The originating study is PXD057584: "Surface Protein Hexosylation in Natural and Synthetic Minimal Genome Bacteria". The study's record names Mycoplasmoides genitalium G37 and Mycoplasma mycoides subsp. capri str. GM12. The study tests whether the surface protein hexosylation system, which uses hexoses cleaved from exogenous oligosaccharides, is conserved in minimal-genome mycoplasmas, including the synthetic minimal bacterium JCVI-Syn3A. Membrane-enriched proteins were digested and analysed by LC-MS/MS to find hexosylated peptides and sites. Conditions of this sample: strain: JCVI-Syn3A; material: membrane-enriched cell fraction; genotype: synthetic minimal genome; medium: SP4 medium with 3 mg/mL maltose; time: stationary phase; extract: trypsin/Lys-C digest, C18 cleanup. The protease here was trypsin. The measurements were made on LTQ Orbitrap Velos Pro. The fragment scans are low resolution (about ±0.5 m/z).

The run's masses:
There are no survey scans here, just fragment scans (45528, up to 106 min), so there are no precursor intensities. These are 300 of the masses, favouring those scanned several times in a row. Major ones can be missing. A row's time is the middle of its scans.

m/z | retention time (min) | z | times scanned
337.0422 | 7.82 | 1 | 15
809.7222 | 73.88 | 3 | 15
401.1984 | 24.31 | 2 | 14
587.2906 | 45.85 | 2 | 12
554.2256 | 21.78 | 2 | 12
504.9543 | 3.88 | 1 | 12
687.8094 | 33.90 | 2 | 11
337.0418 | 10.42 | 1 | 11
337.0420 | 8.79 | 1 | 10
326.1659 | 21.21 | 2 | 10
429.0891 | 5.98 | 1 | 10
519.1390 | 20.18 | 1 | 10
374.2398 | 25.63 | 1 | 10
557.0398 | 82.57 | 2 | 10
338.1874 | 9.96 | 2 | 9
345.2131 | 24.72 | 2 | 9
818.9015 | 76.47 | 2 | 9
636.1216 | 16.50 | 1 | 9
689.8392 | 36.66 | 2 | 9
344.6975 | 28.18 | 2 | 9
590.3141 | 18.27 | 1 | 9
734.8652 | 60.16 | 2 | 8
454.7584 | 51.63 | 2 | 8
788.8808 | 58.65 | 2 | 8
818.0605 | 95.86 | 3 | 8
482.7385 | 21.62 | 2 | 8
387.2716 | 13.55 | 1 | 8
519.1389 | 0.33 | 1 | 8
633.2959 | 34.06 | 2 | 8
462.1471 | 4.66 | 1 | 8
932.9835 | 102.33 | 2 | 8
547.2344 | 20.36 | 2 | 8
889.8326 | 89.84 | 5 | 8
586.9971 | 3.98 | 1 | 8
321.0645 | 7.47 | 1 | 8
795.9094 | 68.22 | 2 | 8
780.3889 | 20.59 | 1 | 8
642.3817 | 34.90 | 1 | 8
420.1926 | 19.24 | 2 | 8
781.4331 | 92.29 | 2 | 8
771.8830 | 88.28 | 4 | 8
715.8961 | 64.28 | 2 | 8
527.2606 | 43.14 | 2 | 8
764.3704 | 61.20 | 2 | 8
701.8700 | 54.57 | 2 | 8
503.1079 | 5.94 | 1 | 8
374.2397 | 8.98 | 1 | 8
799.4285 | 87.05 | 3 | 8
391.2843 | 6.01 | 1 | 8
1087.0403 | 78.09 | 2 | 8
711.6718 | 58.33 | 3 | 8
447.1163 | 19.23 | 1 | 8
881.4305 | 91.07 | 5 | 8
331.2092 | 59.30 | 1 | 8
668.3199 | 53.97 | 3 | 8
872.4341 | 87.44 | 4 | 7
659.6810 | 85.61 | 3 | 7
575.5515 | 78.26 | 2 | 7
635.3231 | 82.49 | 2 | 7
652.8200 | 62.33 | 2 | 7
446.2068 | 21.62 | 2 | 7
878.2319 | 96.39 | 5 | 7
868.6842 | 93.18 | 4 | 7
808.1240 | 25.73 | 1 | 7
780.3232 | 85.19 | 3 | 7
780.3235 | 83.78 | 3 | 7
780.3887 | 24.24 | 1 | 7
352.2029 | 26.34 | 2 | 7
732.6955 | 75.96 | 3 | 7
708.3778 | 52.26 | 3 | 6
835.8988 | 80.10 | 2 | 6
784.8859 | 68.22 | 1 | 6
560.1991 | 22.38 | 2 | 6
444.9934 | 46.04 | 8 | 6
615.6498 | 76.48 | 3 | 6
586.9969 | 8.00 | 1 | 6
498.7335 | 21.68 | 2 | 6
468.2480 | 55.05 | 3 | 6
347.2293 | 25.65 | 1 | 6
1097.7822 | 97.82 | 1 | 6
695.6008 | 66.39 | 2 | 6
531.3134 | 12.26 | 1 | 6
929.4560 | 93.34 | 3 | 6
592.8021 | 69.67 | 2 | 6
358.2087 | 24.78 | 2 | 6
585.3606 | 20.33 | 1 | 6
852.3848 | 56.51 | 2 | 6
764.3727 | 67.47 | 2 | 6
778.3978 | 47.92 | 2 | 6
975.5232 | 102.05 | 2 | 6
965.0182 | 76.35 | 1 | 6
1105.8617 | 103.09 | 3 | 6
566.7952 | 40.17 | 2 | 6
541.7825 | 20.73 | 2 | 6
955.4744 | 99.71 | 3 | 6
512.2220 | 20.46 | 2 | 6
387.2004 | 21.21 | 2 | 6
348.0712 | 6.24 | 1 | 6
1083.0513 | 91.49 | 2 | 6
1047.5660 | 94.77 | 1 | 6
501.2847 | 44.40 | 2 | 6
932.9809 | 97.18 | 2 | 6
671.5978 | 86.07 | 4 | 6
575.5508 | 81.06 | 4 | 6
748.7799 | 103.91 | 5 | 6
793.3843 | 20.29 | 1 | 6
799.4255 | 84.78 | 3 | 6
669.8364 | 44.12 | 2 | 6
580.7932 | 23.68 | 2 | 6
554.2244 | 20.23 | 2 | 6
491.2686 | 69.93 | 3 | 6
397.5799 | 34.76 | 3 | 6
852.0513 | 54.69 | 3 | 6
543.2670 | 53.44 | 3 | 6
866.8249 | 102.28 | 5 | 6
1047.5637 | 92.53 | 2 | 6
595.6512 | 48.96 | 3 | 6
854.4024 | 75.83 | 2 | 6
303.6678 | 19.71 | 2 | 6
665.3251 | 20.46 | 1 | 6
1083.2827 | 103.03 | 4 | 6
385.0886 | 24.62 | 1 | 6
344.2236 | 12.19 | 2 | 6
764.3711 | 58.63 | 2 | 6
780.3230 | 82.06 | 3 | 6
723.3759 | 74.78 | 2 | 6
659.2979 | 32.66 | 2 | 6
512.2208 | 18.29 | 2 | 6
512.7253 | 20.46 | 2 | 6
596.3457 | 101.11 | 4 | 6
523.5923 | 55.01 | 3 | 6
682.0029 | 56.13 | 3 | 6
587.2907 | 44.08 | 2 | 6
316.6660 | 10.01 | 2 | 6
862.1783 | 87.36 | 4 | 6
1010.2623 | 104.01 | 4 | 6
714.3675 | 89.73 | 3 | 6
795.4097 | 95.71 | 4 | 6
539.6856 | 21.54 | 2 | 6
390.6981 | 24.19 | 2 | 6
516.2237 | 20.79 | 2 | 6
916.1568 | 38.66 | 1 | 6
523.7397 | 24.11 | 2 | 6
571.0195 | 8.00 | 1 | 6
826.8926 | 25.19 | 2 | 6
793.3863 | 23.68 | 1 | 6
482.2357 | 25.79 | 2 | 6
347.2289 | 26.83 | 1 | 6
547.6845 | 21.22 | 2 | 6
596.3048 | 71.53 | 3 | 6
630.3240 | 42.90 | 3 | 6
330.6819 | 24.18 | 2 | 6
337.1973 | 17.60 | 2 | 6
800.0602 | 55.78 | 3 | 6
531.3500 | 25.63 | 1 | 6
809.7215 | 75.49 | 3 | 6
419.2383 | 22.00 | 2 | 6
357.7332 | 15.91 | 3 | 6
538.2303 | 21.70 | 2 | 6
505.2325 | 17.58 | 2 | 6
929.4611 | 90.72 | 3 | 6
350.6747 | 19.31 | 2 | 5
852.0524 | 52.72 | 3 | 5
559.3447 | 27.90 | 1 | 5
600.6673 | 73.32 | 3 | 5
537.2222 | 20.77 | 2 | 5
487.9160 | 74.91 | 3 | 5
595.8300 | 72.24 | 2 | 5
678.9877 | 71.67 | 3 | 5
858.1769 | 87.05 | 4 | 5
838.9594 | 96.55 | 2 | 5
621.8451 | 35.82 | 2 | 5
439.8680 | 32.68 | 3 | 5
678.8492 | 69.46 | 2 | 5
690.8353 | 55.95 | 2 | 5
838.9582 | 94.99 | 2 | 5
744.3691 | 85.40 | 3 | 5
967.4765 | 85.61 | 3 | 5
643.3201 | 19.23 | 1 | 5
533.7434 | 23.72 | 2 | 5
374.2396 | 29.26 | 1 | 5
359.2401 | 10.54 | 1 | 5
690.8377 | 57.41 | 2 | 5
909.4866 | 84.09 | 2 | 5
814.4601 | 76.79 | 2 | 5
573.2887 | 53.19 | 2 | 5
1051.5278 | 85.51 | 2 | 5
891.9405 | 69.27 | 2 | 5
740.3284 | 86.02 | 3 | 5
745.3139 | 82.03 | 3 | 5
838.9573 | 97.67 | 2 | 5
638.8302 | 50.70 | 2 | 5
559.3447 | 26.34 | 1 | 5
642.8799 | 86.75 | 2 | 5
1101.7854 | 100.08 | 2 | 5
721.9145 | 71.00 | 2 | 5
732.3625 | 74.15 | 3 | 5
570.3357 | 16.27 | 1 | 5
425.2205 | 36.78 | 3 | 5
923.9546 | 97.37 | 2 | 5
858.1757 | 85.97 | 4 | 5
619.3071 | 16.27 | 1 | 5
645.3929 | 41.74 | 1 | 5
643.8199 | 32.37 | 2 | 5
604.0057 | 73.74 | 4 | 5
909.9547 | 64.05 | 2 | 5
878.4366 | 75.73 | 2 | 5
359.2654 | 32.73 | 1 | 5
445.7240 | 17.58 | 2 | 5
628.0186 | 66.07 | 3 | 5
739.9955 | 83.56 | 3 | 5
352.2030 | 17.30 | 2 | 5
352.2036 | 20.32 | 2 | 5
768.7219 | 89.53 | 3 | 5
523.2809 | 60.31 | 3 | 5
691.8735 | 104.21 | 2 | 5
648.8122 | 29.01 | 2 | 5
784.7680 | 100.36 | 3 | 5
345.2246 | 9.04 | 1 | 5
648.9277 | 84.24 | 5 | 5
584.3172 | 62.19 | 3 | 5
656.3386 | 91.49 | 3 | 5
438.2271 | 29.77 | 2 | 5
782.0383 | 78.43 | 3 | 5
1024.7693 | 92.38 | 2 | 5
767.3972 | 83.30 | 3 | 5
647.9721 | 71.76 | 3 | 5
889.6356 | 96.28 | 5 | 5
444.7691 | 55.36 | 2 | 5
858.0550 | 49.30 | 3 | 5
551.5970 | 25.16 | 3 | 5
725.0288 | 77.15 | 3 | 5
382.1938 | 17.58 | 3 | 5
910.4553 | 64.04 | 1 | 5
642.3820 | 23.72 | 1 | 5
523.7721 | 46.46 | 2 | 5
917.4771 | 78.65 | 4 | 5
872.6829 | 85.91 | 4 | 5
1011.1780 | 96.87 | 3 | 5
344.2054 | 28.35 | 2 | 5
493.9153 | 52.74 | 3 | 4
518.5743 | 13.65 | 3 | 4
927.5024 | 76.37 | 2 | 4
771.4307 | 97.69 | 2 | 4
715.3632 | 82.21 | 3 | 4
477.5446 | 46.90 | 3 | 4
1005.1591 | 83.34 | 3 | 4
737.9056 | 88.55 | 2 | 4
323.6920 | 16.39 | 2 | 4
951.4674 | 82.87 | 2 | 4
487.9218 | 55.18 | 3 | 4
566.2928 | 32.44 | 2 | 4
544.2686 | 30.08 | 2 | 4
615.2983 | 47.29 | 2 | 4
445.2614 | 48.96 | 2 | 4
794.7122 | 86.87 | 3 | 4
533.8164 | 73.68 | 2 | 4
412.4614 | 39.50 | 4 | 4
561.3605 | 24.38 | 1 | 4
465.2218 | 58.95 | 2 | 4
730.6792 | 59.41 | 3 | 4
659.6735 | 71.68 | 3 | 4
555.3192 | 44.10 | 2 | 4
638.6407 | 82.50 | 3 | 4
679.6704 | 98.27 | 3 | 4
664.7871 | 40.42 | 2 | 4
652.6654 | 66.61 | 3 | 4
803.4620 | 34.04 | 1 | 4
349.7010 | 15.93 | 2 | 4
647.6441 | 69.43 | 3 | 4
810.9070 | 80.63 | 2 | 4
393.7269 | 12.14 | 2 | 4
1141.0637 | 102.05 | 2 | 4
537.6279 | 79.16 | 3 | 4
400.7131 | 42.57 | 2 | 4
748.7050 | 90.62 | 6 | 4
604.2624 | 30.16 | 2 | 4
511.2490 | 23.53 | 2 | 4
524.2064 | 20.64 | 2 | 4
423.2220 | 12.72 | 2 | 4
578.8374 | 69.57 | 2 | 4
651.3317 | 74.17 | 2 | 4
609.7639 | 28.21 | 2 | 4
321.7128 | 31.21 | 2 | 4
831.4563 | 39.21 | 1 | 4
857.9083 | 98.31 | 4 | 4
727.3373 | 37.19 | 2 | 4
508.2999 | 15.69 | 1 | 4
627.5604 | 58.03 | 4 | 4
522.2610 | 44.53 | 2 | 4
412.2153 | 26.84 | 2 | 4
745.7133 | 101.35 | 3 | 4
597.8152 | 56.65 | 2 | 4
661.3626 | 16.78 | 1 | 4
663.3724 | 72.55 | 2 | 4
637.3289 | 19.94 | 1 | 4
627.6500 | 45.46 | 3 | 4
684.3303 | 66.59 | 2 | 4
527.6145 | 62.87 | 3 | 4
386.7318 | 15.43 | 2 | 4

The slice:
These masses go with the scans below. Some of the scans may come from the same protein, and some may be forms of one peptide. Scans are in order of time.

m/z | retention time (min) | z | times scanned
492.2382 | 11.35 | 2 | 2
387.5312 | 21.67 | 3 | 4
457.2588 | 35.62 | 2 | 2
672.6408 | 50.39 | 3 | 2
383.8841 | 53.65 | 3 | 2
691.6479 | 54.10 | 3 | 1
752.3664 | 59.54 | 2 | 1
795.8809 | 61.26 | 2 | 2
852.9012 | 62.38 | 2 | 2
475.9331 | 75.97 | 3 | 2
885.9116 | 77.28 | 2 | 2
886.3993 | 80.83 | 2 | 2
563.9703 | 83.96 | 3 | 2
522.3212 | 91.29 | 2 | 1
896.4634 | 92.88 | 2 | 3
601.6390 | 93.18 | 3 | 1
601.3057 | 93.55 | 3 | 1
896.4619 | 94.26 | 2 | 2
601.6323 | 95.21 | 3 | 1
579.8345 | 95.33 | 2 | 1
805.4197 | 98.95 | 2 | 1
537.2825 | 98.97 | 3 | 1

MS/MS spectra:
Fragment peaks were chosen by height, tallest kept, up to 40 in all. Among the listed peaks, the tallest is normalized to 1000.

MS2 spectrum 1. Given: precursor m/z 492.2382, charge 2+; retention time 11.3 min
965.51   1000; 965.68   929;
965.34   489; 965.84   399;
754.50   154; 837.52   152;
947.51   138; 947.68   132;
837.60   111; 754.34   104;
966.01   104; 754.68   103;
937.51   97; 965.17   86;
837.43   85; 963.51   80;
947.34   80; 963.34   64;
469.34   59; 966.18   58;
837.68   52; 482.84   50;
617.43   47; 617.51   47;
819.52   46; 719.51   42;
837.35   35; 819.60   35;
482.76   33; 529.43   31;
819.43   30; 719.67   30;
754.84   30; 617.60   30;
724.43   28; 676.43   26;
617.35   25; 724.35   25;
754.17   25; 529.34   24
Suggested sequence: GGDHHGYIK (confidence 0.75)
Protein: Arginine--tRNA ligase (argS, Q6MT14, Mycoplasma mycoides), if the peptide is right
Explained peaks: 617.43 -> y5, 724.43 -> b7, 754.50 -> y6, 819.52 -> b8-H2O, 837.52 -> b8

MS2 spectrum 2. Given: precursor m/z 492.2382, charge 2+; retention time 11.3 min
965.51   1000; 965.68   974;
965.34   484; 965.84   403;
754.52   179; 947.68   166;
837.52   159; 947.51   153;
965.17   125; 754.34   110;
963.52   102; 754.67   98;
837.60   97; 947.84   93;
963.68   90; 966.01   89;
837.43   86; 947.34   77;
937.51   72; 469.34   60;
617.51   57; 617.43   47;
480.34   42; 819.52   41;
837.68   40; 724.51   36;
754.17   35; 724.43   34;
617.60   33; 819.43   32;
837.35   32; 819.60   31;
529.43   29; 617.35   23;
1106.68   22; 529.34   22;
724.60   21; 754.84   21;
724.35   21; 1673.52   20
Suggested sequence: GGDHHGYIK (confidence 0.90)
Protein: Arginine--tRNA ligase (argS, Q6MT14, Mycoplasma mycoides)
Explained peaks: 480.34 -> y4, 617.51 -> y5, 724.51 -> b7, 754.52 -> y6, 819.52 -> b8-H2O, 837.52 -> b8

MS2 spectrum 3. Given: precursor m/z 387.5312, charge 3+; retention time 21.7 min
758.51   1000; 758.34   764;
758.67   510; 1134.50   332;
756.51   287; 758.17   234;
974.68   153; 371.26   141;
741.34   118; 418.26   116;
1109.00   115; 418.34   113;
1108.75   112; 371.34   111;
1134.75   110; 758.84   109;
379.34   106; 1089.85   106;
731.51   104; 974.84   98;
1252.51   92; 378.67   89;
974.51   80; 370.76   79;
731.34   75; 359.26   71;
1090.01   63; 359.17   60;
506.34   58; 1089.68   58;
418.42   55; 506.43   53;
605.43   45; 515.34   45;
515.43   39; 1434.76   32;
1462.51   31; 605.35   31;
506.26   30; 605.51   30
Suggested sequence: no peptide assigned

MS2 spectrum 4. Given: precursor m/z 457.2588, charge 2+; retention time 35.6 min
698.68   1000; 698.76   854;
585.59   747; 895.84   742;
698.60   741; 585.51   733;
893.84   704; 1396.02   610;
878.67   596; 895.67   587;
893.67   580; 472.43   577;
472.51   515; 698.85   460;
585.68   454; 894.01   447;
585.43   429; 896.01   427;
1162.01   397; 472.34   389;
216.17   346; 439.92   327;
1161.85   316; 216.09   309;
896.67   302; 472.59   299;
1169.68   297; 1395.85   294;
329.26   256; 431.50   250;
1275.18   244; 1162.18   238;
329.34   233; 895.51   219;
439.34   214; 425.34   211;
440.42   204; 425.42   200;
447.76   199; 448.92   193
Suggested sequence: TNLLNNPK (confidence 0.55)
Protein: Arginine--tRNA ligase (argS, Q6MT14, Mycoplasma mycoides), if the peptide is right
Explained peaks: 216.17 -> b2, 329.26 -> b3, 425.34 -> b4-NH3, 472.43 -> y4, 585.59 -> y5, 698.68 -> y6

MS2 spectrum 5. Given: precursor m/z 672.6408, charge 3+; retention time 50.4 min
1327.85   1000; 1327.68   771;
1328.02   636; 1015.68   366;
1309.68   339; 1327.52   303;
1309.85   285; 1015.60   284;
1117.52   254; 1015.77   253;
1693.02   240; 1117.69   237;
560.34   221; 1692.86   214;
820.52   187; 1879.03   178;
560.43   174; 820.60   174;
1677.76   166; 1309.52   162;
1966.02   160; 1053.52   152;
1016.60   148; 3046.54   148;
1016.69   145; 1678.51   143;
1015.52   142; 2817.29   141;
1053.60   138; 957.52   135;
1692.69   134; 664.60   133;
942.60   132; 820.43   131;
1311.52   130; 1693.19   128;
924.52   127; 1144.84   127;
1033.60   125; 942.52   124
Suggested sequence: HWSSEQEVYDTHQIEK (confidence 0.60)
Protein: Arginine--tRNA ligase (argS, Q6MT14, Mycoplasma mycoides), if the peptide is right
Explained peaks: 1015.60 -> y8-H2O, 1033.60 -> y8, 1693.02 -> y14, 1879.03 -> y15

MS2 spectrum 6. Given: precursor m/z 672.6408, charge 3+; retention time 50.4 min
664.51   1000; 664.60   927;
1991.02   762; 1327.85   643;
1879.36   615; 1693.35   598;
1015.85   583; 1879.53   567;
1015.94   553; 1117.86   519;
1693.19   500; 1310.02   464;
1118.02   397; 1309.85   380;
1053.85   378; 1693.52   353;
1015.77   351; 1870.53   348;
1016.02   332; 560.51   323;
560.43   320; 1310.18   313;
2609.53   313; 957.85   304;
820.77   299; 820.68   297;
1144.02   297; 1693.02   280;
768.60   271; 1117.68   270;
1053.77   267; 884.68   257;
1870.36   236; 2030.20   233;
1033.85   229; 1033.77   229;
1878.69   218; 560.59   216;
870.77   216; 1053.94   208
Suggested sequence: HWSSEQEVYDTHQIEK (confidence 0.90)
Protein: Arginine--tRNA ligase (argS, Q6MT14, Mycoplasma mycoides)
Explained peaks: 870.77 -> b14 2+, 1033.77 -> y8, 1693.02 -> y14, 1878.69 -> y15

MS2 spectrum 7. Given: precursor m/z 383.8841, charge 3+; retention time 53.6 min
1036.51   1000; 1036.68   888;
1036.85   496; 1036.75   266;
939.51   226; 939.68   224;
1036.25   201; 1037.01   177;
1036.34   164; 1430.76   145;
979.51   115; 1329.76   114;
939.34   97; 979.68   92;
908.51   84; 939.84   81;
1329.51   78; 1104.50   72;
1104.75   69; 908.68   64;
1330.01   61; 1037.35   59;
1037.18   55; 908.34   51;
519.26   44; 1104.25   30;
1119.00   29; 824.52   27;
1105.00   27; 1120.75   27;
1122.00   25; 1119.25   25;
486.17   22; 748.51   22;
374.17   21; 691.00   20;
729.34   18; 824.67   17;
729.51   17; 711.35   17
Suggested sequence: LPDLATHNLR (confidence 0.95)
Protein: Arginine--tRNA ligase (argS, Q6MT14, Mycoplasma mycoides)
Explained peaks: 519.26 -> y9 2+, 711.35 -> y6, 748.51 -> b7, 824.52 -> y7, 939.51 -> y8, 1036.51 -> y9

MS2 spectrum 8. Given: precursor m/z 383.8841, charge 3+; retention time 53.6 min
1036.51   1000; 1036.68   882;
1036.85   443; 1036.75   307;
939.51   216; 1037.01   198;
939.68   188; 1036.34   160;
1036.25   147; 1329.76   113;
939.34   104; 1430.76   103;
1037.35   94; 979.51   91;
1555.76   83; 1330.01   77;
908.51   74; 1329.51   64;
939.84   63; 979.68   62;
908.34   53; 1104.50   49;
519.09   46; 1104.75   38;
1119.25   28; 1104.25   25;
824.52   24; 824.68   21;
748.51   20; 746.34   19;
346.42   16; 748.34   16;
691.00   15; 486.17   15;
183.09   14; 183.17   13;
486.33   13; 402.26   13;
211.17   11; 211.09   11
Suggested sequence: no reliable match

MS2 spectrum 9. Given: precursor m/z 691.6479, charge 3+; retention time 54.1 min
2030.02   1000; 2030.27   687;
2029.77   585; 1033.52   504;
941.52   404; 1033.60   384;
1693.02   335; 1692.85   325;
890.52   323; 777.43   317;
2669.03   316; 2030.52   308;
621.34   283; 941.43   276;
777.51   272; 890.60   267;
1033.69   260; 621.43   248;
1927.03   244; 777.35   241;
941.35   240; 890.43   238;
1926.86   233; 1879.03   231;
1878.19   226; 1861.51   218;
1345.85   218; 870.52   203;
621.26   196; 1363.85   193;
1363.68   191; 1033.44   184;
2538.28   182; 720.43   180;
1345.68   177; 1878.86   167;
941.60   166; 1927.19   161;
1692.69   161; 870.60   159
Suggested sequence: (cam)-HWSSEQEVYDTHQIEK (confidence 0.30) or H(cam)WSSEQEVYDTHQIEK (confidence 0.05)
Protein: Arginine--tRNA ligase (argS, Q6MT14, Mycoplasma mycoides), if the peptide is right
Explained peaks, assuming the first: 621.26 -> y15-H2O 3+, 870.52 -> y7, 890.52 -> b14-H2O 2+, 941.52 -> b7, 1033.52 -> y8, 1693.02 -> y14, 1878.86 -> y15, 1927.03 -> b15

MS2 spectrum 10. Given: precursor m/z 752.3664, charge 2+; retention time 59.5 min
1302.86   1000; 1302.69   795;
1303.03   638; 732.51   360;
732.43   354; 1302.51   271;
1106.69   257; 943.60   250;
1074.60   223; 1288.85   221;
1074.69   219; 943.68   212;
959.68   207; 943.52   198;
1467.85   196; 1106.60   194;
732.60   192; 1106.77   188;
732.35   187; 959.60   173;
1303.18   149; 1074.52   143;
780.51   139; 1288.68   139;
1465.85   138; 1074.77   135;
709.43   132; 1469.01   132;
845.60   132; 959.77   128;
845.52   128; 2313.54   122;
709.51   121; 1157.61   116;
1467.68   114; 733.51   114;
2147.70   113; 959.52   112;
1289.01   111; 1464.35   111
Suggested sequence: SNPVYYAQYATAR (confidence 0.85)
Protein: Arginine--tRNA ligase (argS, Q6MT14, Mycoplasma mycoides)
Explained peaks: 709.43 -> y6, 780.51 -> y7, 943.60 -> y8, 1106.69 -> y9, 1157.61 -> b10, 1302.86 -> y11

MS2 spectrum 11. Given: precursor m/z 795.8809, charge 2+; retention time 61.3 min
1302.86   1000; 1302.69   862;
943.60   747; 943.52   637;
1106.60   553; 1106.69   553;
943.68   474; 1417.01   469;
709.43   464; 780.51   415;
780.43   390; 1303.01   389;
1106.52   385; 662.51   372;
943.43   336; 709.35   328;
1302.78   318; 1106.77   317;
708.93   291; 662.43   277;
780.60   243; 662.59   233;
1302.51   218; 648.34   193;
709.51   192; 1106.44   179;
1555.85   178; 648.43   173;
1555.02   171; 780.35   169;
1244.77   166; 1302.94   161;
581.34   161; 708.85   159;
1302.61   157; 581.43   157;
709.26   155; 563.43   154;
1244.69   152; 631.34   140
Against scan 10, this peptide measures about 87.03 Da heavier. Shared peaks include scan 10's y6, y7, y8, y9 and y11. Moved by the same mass: scan 10's b10 to 1244.77 (b11 here).
Suggested sequence: SSNPVYYAQYATAR (confidence 0.99)
Protein: Arginine--tRNA ligase (argS, Q6MT14, Mycoplasma mycoides)
Explained peaks: 563.43 -> y5-H2O, 581.34 -> y5, 631.34 -> b6-NH3, 648.34 -> b6, 708.93 -> y12 2+, 709.43 -> y6, 780.51 -> y7, 943.60 -> y8, 1106.60 -> y9, 1244.77 -> b11, 1302.86 -> y11, 1417.01 -> y12

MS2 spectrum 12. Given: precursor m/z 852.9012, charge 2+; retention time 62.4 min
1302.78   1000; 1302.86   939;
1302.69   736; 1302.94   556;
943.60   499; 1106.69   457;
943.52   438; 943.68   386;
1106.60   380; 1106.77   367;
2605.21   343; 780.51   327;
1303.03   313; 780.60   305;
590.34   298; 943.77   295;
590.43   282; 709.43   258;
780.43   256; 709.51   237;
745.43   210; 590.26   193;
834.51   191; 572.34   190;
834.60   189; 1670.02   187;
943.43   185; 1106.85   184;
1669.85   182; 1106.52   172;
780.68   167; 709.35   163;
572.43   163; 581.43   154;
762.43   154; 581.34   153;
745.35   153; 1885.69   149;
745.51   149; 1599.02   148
Against scan 11, this peptide measures about 114.04 Da heavier. Recurring here: that scan's y6, y7, y8, y9 and y11. Moved by the same mass: that scan's b6 to 762.43 (b7 here).
Suggested sequence: NSSNPVYYAQYATAR (confidence 0.90)
Protein: Arginine--tRNA ligase (argS, Q6MT14, Mycoplasma mycoides)
Explained peaks: 581.34 -> y5 or b6-H2O, 709.43 -> y6, 745.43 -> b7-NH3, 762.43 -> b7, 780.51 -> y7, 943.60 -> y8, 1106.69 -> y9, 1302.78 -> y11

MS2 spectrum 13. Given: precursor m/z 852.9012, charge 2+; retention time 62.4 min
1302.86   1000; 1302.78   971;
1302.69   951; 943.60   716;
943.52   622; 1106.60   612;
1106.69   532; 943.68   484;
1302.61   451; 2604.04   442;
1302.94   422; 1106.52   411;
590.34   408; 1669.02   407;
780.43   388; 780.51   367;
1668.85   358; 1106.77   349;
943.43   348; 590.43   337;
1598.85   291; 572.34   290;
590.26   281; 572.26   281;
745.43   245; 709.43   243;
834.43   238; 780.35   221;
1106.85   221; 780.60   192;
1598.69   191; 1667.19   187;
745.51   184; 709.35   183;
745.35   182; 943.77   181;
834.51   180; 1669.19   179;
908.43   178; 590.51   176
The same precursor as scan 12 and at about the same time. Recurring here: that scan's y6, y7, y8, y9 and y11.
Suggested sequence: NSSNPVYYAQYATAR (confidence 0.90)
Protein: Arginine--tRNA ligase (argS, Q6MT14, Mycoplasma mycoides)
Explained peaks: 709.43 -> y6, 745.43 -> b7-NH3, 780.43 -> y7, 908.43 -> b8-NH3, 943.60 -> y8, 1106.60 -> y9, 1302.86 -> y11

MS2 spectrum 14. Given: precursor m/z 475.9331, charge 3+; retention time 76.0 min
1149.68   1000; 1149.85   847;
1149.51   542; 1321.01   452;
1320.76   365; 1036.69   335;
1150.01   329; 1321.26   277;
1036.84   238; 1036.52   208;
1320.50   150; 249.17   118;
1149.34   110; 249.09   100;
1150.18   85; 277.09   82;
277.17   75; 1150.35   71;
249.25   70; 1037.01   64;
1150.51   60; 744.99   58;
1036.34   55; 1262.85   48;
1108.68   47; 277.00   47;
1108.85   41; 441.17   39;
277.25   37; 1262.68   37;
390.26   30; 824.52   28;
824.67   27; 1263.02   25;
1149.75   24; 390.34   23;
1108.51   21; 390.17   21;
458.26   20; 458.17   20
Suggested sequence: not identified

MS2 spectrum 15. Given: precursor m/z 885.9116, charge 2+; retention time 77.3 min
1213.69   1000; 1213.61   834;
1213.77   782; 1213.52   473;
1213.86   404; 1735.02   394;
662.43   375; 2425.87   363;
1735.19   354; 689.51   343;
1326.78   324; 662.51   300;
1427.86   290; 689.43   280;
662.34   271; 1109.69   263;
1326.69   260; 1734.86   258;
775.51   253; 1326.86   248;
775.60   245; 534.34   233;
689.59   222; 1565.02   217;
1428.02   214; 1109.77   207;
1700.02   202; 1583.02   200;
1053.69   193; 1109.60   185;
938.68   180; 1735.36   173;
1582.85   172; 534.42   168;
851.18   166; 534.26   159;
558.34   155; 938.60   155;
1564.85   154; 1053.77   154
Suggested sequence: STQQIC(cam)DYIQNIC(cam)K (confidence 0.99)
Protein: Arginine--tRNA ligase (argS, Q6MT14, Mycoplasma mycoides)
Explained peaks: 534.34 -> y4, 558.34 -> b5, 662.43 -> y5, 775.51 -> y6, 938.68 -> y7, 1053.69 -> y8, 1109.69 -> b9, 1213.69 -> y9, 1326.78 -> y10, 1565.02 -> y12-H2O, 1583.02 -> y12

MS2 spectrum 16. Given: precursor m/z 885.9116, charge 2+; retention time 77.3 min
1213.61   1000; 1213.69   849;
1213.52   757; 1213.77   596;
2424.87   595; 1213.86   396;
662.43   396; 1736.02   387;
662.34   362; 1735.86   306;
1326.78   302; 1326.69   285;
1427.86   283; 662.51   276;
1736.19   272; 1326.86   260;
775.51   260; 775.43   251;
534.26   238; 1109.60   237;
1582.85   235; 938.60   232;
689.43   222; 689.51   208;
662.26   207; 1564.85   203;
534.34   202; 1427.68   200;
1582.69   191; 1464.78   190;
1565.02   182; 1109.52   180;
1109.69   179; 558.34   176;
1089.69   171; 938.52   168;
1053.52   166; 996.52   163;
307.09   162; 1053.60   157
Same precursor as scan 15 and at about the same time. The peaks in common include scan 15's y4, y5, y6, y7, y8, y9, y10 and y12.
Suggested sequence: STQQIC(cam)DYIQNIC(cam)K (confidence 0.99)
Protein: Arginine--tRNA ligase (argS, Q6MT14, Mycoplasma mycoides)
Explained peaks: 307.09 -> y2, 534.26 -> y4, 558.34 -> b5, 662.43 -> y5, 775.51 -> y6, 938.60 -> y7, 996.52 -> b8, 1053.52 -> y8, 1109.60 -> b9, 1213.61 -> y9, 1326.78 -> y10, 1464.78 -> b12, 1564.85 -> y12-H2O, 1582.85 -> y12

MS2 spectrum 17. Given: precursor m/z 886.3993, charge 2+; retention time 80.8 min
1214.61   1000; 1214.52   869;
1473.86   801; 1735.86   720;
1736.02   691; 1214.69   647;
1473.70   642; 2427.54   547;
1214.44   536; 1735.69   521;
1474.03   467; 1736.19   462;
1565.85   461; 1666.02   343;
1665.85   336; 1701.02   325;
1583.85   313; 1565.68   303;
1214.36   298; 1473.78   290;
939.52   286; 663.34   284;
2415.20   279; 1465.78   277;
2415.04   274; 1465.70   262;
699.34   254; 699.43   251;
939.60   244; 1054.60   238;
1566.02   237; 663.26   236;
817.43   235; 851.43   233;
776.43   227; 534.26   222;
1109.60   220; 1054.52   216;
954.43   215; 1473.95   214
Suggested sequence: STQQIC(cam)DYIQ(deam)NIC(cam)K (confidence 0.90) or STQQIC(cam)DYIQN(deam)IC(cam)K (confidence 0.10)
Protein: Arginine--tRNA ligase (argS, Q6MT14, Mycoplasma mycoides)
Explained peaks, assuming the first: 534.26 -> y4, 663.34 -> y5, 776.43 -> y6, 939.52 -> y7, 1054.60 -> y8, 1109.60 -> b9, 1214.61 -> y9, 1465.78 -> b12, 1583.85 -> y12

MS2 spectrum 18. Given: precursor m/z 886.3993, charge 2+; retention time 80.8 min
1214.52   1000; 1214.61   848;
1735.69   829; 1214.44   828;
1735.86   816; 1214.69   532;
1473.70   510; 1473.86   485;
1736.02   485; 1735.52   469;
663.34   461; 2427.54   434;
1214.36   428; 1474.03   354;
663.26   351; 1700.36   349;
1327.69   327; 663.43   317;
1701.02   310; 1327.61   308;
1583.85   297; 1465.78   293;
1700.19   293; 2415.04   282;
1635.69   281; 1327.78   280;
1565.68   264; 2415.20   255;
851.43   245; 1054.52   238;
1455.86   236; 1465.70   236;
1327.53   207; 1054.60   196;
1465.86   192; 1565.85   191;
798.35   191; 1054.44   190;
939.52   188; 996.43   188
The same precursor as scan 17 and at about the same time. A modification may sit on another residue here, which would move the fragments between the two sites. Recurring here: scan 17's b12, y5, y7, y8, y9 and y12.
Suggested sequence: STQQIC(cam)DYIQN(deam)IC(cam)K (confidence 0.50) or STQQIC(cam)DYIQ(deam)NIC(cam)K (confidence 0.50)
Protein: Arginine--tRNA ligase (argS, Q6MT14, Mycoplasma mycoides)
Explained peaks, assuming the first: 663.34 -> y5, 939.52 -> y7, 996.43 -> b8, 1054.52 -> y8, 1214.52 -> y9, 1327.69 -> y10, 1455.86 -> y11, 1465.78 -> b12, 1565.68 -> y12-H2O, 1583.85 -> y12

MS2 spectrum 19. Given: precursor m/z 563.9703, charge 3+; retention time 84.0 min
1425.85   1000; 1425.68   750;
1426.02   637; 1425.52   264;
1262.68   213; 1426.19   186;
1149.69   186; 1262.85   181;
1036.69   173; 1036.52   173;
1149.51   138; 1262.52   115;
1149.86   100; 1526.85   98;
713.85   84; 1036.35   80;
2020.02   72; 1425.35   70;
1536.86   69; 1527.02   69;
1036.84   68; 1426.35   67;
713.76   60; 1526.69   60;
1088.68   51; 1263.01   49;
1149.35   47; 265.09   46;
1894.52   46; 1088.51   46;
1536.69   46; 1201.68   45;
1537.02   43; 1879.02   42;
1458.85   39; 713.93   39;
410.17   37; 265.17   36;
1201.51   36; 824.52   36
Suggested sequence: YTYILPDLATHNLR (confidence 0.65)
Protein: Arginine--tRNA ligase (argS, Q6MT14, Mycoplasma mycoides), if the peptide is right
Explained peaks: 265.09 -> b2, 410.17 -> b3-H2O, 713.85 -> y12 2+, 824.52 -> y7, 1036.69 -> y9, 1149.69 -> y10, 1262.68 -> y11, 1425.85 -> y12, 1526.85 -> y13

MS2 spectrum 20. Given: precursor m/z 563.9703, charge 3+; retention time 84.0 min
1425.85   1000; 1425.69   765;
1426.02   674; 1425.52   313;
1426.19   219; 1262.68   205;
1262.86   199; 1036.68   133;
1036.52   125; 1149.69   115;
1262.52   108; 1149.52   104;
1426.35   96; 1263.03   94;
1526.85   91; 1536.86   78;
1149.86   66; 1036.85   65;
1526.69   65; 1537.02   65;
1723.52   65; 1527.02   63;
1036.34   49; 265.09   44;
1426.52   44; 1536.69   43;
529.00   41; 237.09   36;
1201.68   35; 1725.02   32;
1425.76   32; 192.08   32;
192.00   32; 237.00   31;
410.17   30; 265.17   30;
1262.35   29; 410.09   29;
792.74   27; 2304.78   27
Suggested sequence: YTYILPDLATHNLR (confidence 0.55)
Protein: Arginine--tRNA ligase (argS, Q6MT14, Mycoplasma mycoides), if the peptide is right
Explained peaks: 237.09 -> a2, 265.09 -> b2, 410.17 -> b3-H2O, 1036.68 -> y9, 1149.69 -> y10, 1262.68 -> y11, 1425.85 -> y12, 1526.85 -> y13

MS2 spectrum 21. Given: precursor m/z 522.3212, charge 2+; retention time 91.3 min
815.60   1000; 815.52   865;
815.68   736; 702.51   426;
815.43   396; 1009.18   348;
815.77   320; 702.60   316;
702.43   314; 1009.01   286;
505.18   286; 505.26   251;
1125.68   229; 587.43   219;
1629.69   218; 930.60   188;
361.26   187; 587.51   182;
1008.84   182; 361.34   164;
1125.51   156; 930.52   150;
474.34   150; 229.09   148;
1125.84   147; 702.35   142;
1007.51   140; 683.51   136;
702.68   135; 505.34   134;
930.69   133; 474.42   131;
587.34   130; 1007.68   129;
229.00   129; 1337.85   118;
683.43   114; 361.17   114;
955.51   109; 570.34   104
Suggested sequence: LDLDLITLK (confidence 0.99)
Protein: Arginine--tRNA ligase (argS, Q6MT14, Mycoplasma mycoides)
Explained peaks: 229.09 -> b2, 361.26 -> y3, 474.34 -> y4, 570.34 -> b5, 587.43 -> y5, 683.51 -> b6, 702.51 -> y6, 815.60 -> y7, 930.60 -> y8

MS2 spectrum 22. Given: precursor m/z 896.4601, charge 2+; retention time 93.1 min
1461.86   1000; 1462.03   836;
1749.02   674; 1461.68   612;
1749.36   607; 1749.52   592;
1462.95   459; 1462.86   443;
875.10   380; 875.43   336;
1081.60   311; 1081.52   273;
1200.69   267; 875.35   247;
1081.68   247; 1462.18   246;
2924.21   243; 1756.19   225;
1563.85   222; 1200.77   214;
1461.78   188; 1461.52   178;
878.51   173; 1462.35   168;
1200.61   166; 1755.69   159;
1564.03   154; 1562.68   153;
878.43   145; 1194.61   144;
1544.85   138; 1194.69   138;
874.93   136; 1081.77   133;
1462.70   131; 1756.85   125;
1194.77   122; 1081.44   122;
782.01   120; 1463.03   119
Suggested sequence: unidentified

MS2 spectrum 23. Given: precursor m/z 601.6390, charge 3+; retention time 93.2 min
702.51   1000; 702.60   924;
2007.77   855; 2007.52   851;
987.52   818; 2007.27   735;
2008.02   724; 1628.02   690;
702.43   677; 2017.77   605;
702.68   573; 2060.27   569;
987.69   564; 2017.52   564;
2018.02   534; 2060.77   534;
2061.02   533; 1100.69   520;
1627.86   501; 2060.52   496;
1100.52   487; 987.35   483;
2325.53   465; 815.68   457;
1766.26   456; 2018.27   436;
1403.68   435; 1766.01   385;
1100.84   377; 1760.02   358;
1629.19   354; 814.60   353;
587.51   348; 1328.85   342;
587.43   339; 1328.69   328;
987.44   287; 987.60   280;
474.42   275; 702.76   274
Suggested sequence: SSNSHMDLDLDLITLK via the M+1 peak (confidence 0.90)
Protein: Arginine--tRNA ligase (argS, Q6MT14, Mycoplasma mycoides)
Explained peaks: 474.42 -> y4, 587.51 -> y5, 702.51 -> y6, 814.60 -> y14 2+, 815.68 -> y7, 987.52 -> b9, 1100.69 -> b10, 1328.85 -> b12, 1628.02 -> y14, 1629.19 -> y14 M+1

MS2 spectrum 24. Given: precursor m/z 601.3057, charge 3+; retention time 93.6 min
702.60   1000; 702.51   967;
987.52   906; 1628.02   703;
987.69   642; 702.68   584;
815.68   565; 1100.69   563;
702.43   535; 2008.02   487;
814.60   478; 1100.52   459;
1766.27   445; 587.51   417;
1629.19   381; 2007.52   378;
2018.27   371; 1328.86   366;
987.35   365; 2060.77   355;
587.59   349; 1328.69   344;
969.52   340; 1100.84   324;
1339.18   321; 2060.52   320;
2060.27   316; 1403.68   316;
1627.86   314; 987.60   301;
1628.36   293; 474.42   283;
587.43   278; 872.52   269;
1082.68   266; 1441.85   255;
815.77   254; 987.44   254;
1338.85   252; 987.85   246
Compared with scan 21, this peptide measures about 758.27 Da heavier. The peaks in common include that scan's y4, y5, y6 and y7. Moved by the same mass: scan 21's b2 to 987.52 (b9 here), b5 to 1328.86 (b12 here), b6 to 1441.85 (b13 here).
Suggested sequence: SSNSHMDLDLDLITLK (confidence 0.90)
Protein: Arginine--tRNA ligase (argS, Q6MT14, Mycoplasma mycoides)
Explained peaks: 474.42 -> y4, 587.51 -> y5, 702.60 -> y6, 814.60 -> y14 2+, 815.68 -> y7, 872.52 -> b8, 987.52 -> b9, 1082.68 -> b10-H2O, 1100.69 -> b10, 1328.86 -> b12, 1441.85 -> b13, 1628.02 -> y14

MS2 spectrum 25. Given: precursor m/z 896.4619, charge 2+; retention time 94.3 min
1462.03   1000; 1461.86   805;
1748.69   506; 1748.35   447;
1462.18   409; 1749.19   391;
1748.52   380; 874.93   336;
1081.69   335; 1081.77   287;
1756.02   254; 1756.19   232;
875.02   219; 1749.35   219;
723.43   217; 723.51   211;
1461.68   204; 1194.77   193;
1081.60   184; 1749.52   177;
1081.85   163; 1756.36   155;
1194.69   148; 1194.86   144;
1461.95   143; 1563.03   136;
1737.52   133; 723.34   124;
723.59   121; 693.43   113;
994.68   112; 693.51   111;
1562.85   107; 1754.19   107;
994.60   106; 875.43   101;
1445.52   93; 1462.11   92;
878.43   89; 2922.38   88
Suggested sequence: NN(deam)TPGLLSSSIC(cam)LISSK (confidence 0.55) or N(deam)NTPGLLSSSIC(cam)LISSK (confidence 0.20)
Protein: Arginine--tRNA ligase (argS, Q6MT14, Mycoplasma mycoides), if the peptide is right
Explained peaks, assuming the first: 693.43 -> b7-H2O, 994.68 -> y9, 1081.69 -> y10, 1194.77 -> y11, 1462.03 -> y14, 1563.03 -> y15

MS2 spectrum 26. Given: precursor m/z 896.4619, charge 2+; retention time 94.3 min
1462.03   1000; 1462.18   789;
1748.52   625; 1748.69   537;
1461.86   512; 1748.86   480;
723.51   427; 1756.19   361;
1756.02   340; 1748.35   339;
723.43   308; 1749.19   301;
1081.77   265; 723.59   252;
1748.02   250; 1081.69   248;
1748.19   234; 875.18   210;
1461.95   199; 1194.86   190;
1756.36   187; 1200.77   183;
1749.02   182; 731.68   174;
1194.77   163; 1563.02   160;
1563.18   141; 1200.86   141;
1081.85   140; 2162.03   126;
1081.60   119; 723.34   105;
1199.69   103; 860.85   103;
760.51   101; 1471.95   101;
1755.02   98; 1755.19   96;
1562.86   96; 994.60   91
Suggested sequence: NN(deam)TPGLLSSSIC(cam)LISSK (confidence 0.30) or N(deam)NTPGLLSSSIC(cam)LISSK (confidence 0.10)
Protein: Arginine--tRNA ligase (argS, Q6MT14, Mycoplasma mycoides), if the peptide is right
Explained peaks, assuming the first: 731.68 -> y14 2+, 994.60 -> y9, 1081.77 -> y10, 1194.86 -> y11, 1462.03 -> y14, 1471.95 -> b14, 1563.02 -> y15

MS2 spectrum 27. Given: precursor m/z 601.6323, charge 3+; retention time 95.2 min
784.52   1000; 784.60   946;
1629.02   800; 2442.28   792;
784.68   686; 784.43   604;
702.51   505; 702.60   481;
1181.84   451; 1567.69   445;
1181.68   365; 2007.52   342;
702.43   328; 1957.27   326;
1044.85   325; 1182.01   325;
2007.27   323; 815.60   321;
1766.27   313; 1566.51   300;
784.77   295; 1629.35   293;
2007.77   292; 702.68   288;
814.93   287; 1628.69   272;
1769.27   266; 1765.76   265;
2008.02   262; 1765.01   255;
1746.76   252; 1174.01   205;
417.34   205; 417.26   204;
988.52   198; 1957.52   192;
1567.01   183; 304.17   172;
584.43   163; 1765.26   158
Suggested sequence: unknown

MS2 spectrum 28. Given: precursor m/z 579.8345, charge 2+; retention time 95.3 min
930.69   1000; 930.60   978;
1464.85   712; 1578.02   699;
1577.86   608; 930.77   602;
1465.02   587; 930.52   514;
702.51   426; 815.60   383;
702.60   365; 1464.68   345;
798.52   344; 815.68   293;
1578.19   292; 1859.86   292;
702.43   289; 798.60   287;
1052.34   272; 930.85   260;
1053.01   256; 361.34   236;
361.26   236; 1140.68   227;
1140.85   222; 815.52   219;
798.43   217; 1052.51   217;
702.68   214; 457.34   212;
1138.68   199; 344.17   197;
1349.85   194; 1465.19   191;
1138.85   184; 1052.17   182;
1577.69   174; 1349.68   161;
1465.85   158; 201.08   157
Relative to scan 21, this peptide measures about 115.03 Da heavier. The peaks in common include that scan's y3, y6, y7 and y8. Moved by the same mass: that scan's b2 to 344.17 (b3 here), b6 to 798.52 (b7 here).
Suggested sequence: DLDLDLITLK (confidence 0.75)
Protein: Arginine--tRNA ligase (argS, Q6MT14, Mycoplasma mycoides), if the peptide is right
Explained peaks: 201.08 -> a2, 344.17 -> b3, 361.34 -> y3, 457.34 -> b4, 702.51 -> y6, 798.52 -> b7, 815.60 -> y7, 930.69 -> y8

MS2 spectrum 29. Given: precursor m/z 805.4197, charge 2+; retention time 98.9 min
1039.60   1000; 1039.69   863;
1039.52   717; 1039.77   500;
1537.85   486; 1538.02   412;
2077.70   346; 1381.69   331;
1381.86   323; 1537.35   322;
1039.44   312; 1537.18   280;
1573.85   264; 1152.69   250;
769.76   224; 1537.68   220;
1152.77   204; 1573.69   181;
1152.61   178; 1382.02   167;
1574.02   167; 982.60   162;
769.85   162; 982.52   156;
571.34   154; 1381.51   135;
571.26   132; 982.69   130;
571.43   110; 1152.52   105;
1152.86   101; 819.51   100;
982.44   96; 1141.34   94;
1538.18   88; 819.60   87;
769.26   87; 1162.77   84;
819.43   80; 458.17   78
Suggested sequence: DITQIGYELQ(deam)STIK (confidence 0.85)
Protein: Uncharacterized protein (TS59_0848, A0AAE2EIS1, Mycoplasma mycoides)
Explained peaks: 458.17 -> b4, 571.34 -> b5, 819.51 -> y7, 982.60 -> y8, 1039.60 -> y9, 1152.69 -> y10, 1162.77 -> b10, 1381.69 -> y12

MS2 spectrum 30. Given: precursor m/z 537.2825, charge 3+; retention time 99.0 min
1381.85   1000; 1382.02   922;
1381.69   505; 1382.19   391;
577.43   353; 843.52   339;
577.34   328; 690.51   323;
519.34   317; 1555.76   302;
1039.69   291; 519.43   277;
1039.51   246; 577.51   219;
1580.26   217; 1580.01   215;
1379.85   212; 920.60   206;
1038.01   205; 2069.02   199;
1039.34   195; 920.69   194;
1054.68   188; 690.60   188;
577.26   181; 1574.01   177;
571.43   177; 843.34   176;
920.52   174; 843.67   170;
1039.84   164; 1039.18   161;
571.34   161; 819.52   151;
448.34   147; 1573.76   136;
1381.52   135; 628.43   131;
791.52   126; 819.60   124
Same neutral mass as scan 29, in a different charge state and at about the same time. The peaks in common include scan 29's b5, y7, y9 and y12.
Suggested sequence: DITQIGYELQ(deam)STIK (confidence 0.99)
Protein: Uncharacterized protein (TS59_0848, A0AAE2EIS1, Mycoplasma mycoides)
Explained peaks: 448.34 -> y4, 571.43 -> b5, 577.43 -> y5, 628.43 -> b6, 690.51 -> y6, 791.52 -> b7, 819.52 -> y7, 920.60 -> b8, 1039.69 -> y9, 1381.85 -> y12

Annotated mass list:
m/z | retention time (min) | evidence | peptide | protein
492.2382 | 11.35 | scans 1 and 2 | GGDHHGYIK | argS
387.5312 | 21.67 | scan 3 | unassigned | -
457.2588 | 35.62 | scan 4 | TNLLNNPK (uncertain) | argS, if the peptide is right
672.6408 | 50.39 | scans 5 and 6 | HWSSEQEVYDTHQIEK | argS
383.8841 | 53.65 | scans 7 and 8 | LPDLATHNLR | argS
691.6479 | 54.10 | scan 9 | (cam)-HWSSEQEVYDTHQIEK (only a guess) | argS, if the peptide is right
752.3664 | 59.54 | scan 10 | SNPVYYAQYATAR | argS
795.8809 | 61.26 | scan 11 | SSNPVYYAQYATAR | argS
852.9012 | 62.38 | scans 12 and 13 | NSSNPVYYAQYATAR | argS
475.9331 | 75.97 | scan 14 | unassigned | -
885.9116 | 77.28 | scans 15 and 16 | STQQIC(cam)DYIQNIC(cam)K | argS
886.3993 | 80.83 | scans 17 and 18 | STQQIC(cam)DYIQ(deam)NIC(cam)K (site uncertain) | argS
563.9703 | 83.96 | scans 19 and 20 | YTYILPDLATHNLR (uncertain) | argS, if the peptide is right
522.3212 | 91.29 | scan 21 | LDLDLITLK | argS
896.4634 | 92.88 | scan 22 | unassigned | -
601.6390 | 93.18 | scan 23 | SSNSHMDLDLDLITLK via the M+1 peak | argS
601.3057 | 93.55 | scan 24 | SSNSHMDLDLDLITLK | argS
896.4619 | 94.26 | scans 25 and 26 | NN(deam)TPGLLSSSIC(cam)LISSK (uncertain) | argS, if the peptide is right
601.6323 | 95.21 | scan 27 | unassigned | -
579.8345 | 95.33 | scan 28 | DLDLDLITLK (uncertain) | argS, if the peptide is right
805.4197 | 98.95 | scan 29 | DITQIGYELQ(deam)STIK | Uncharacterized protein (A0AAE2EIS1)
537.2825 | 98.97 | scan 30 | DITQIGYELQ(deam)STIK | Uncharacterized protein (A0AAE2EIS1)

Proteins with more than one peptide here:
- Scans 2, 6, 7, 10, 11, 12, 13, 15, 16, 17, 18, 21, 23 and 24: 9 peptides of Arginine--tRNA ligase (argS, Q6MT14, Mycoplasma mycoides). These scans cover residues 257-272, 316-325, 339-347, 412-442 and 492-505 of its 554 residues. Scans 1, 4, 5, 9, 19, 20, 25, 26 and 28 may belong here too.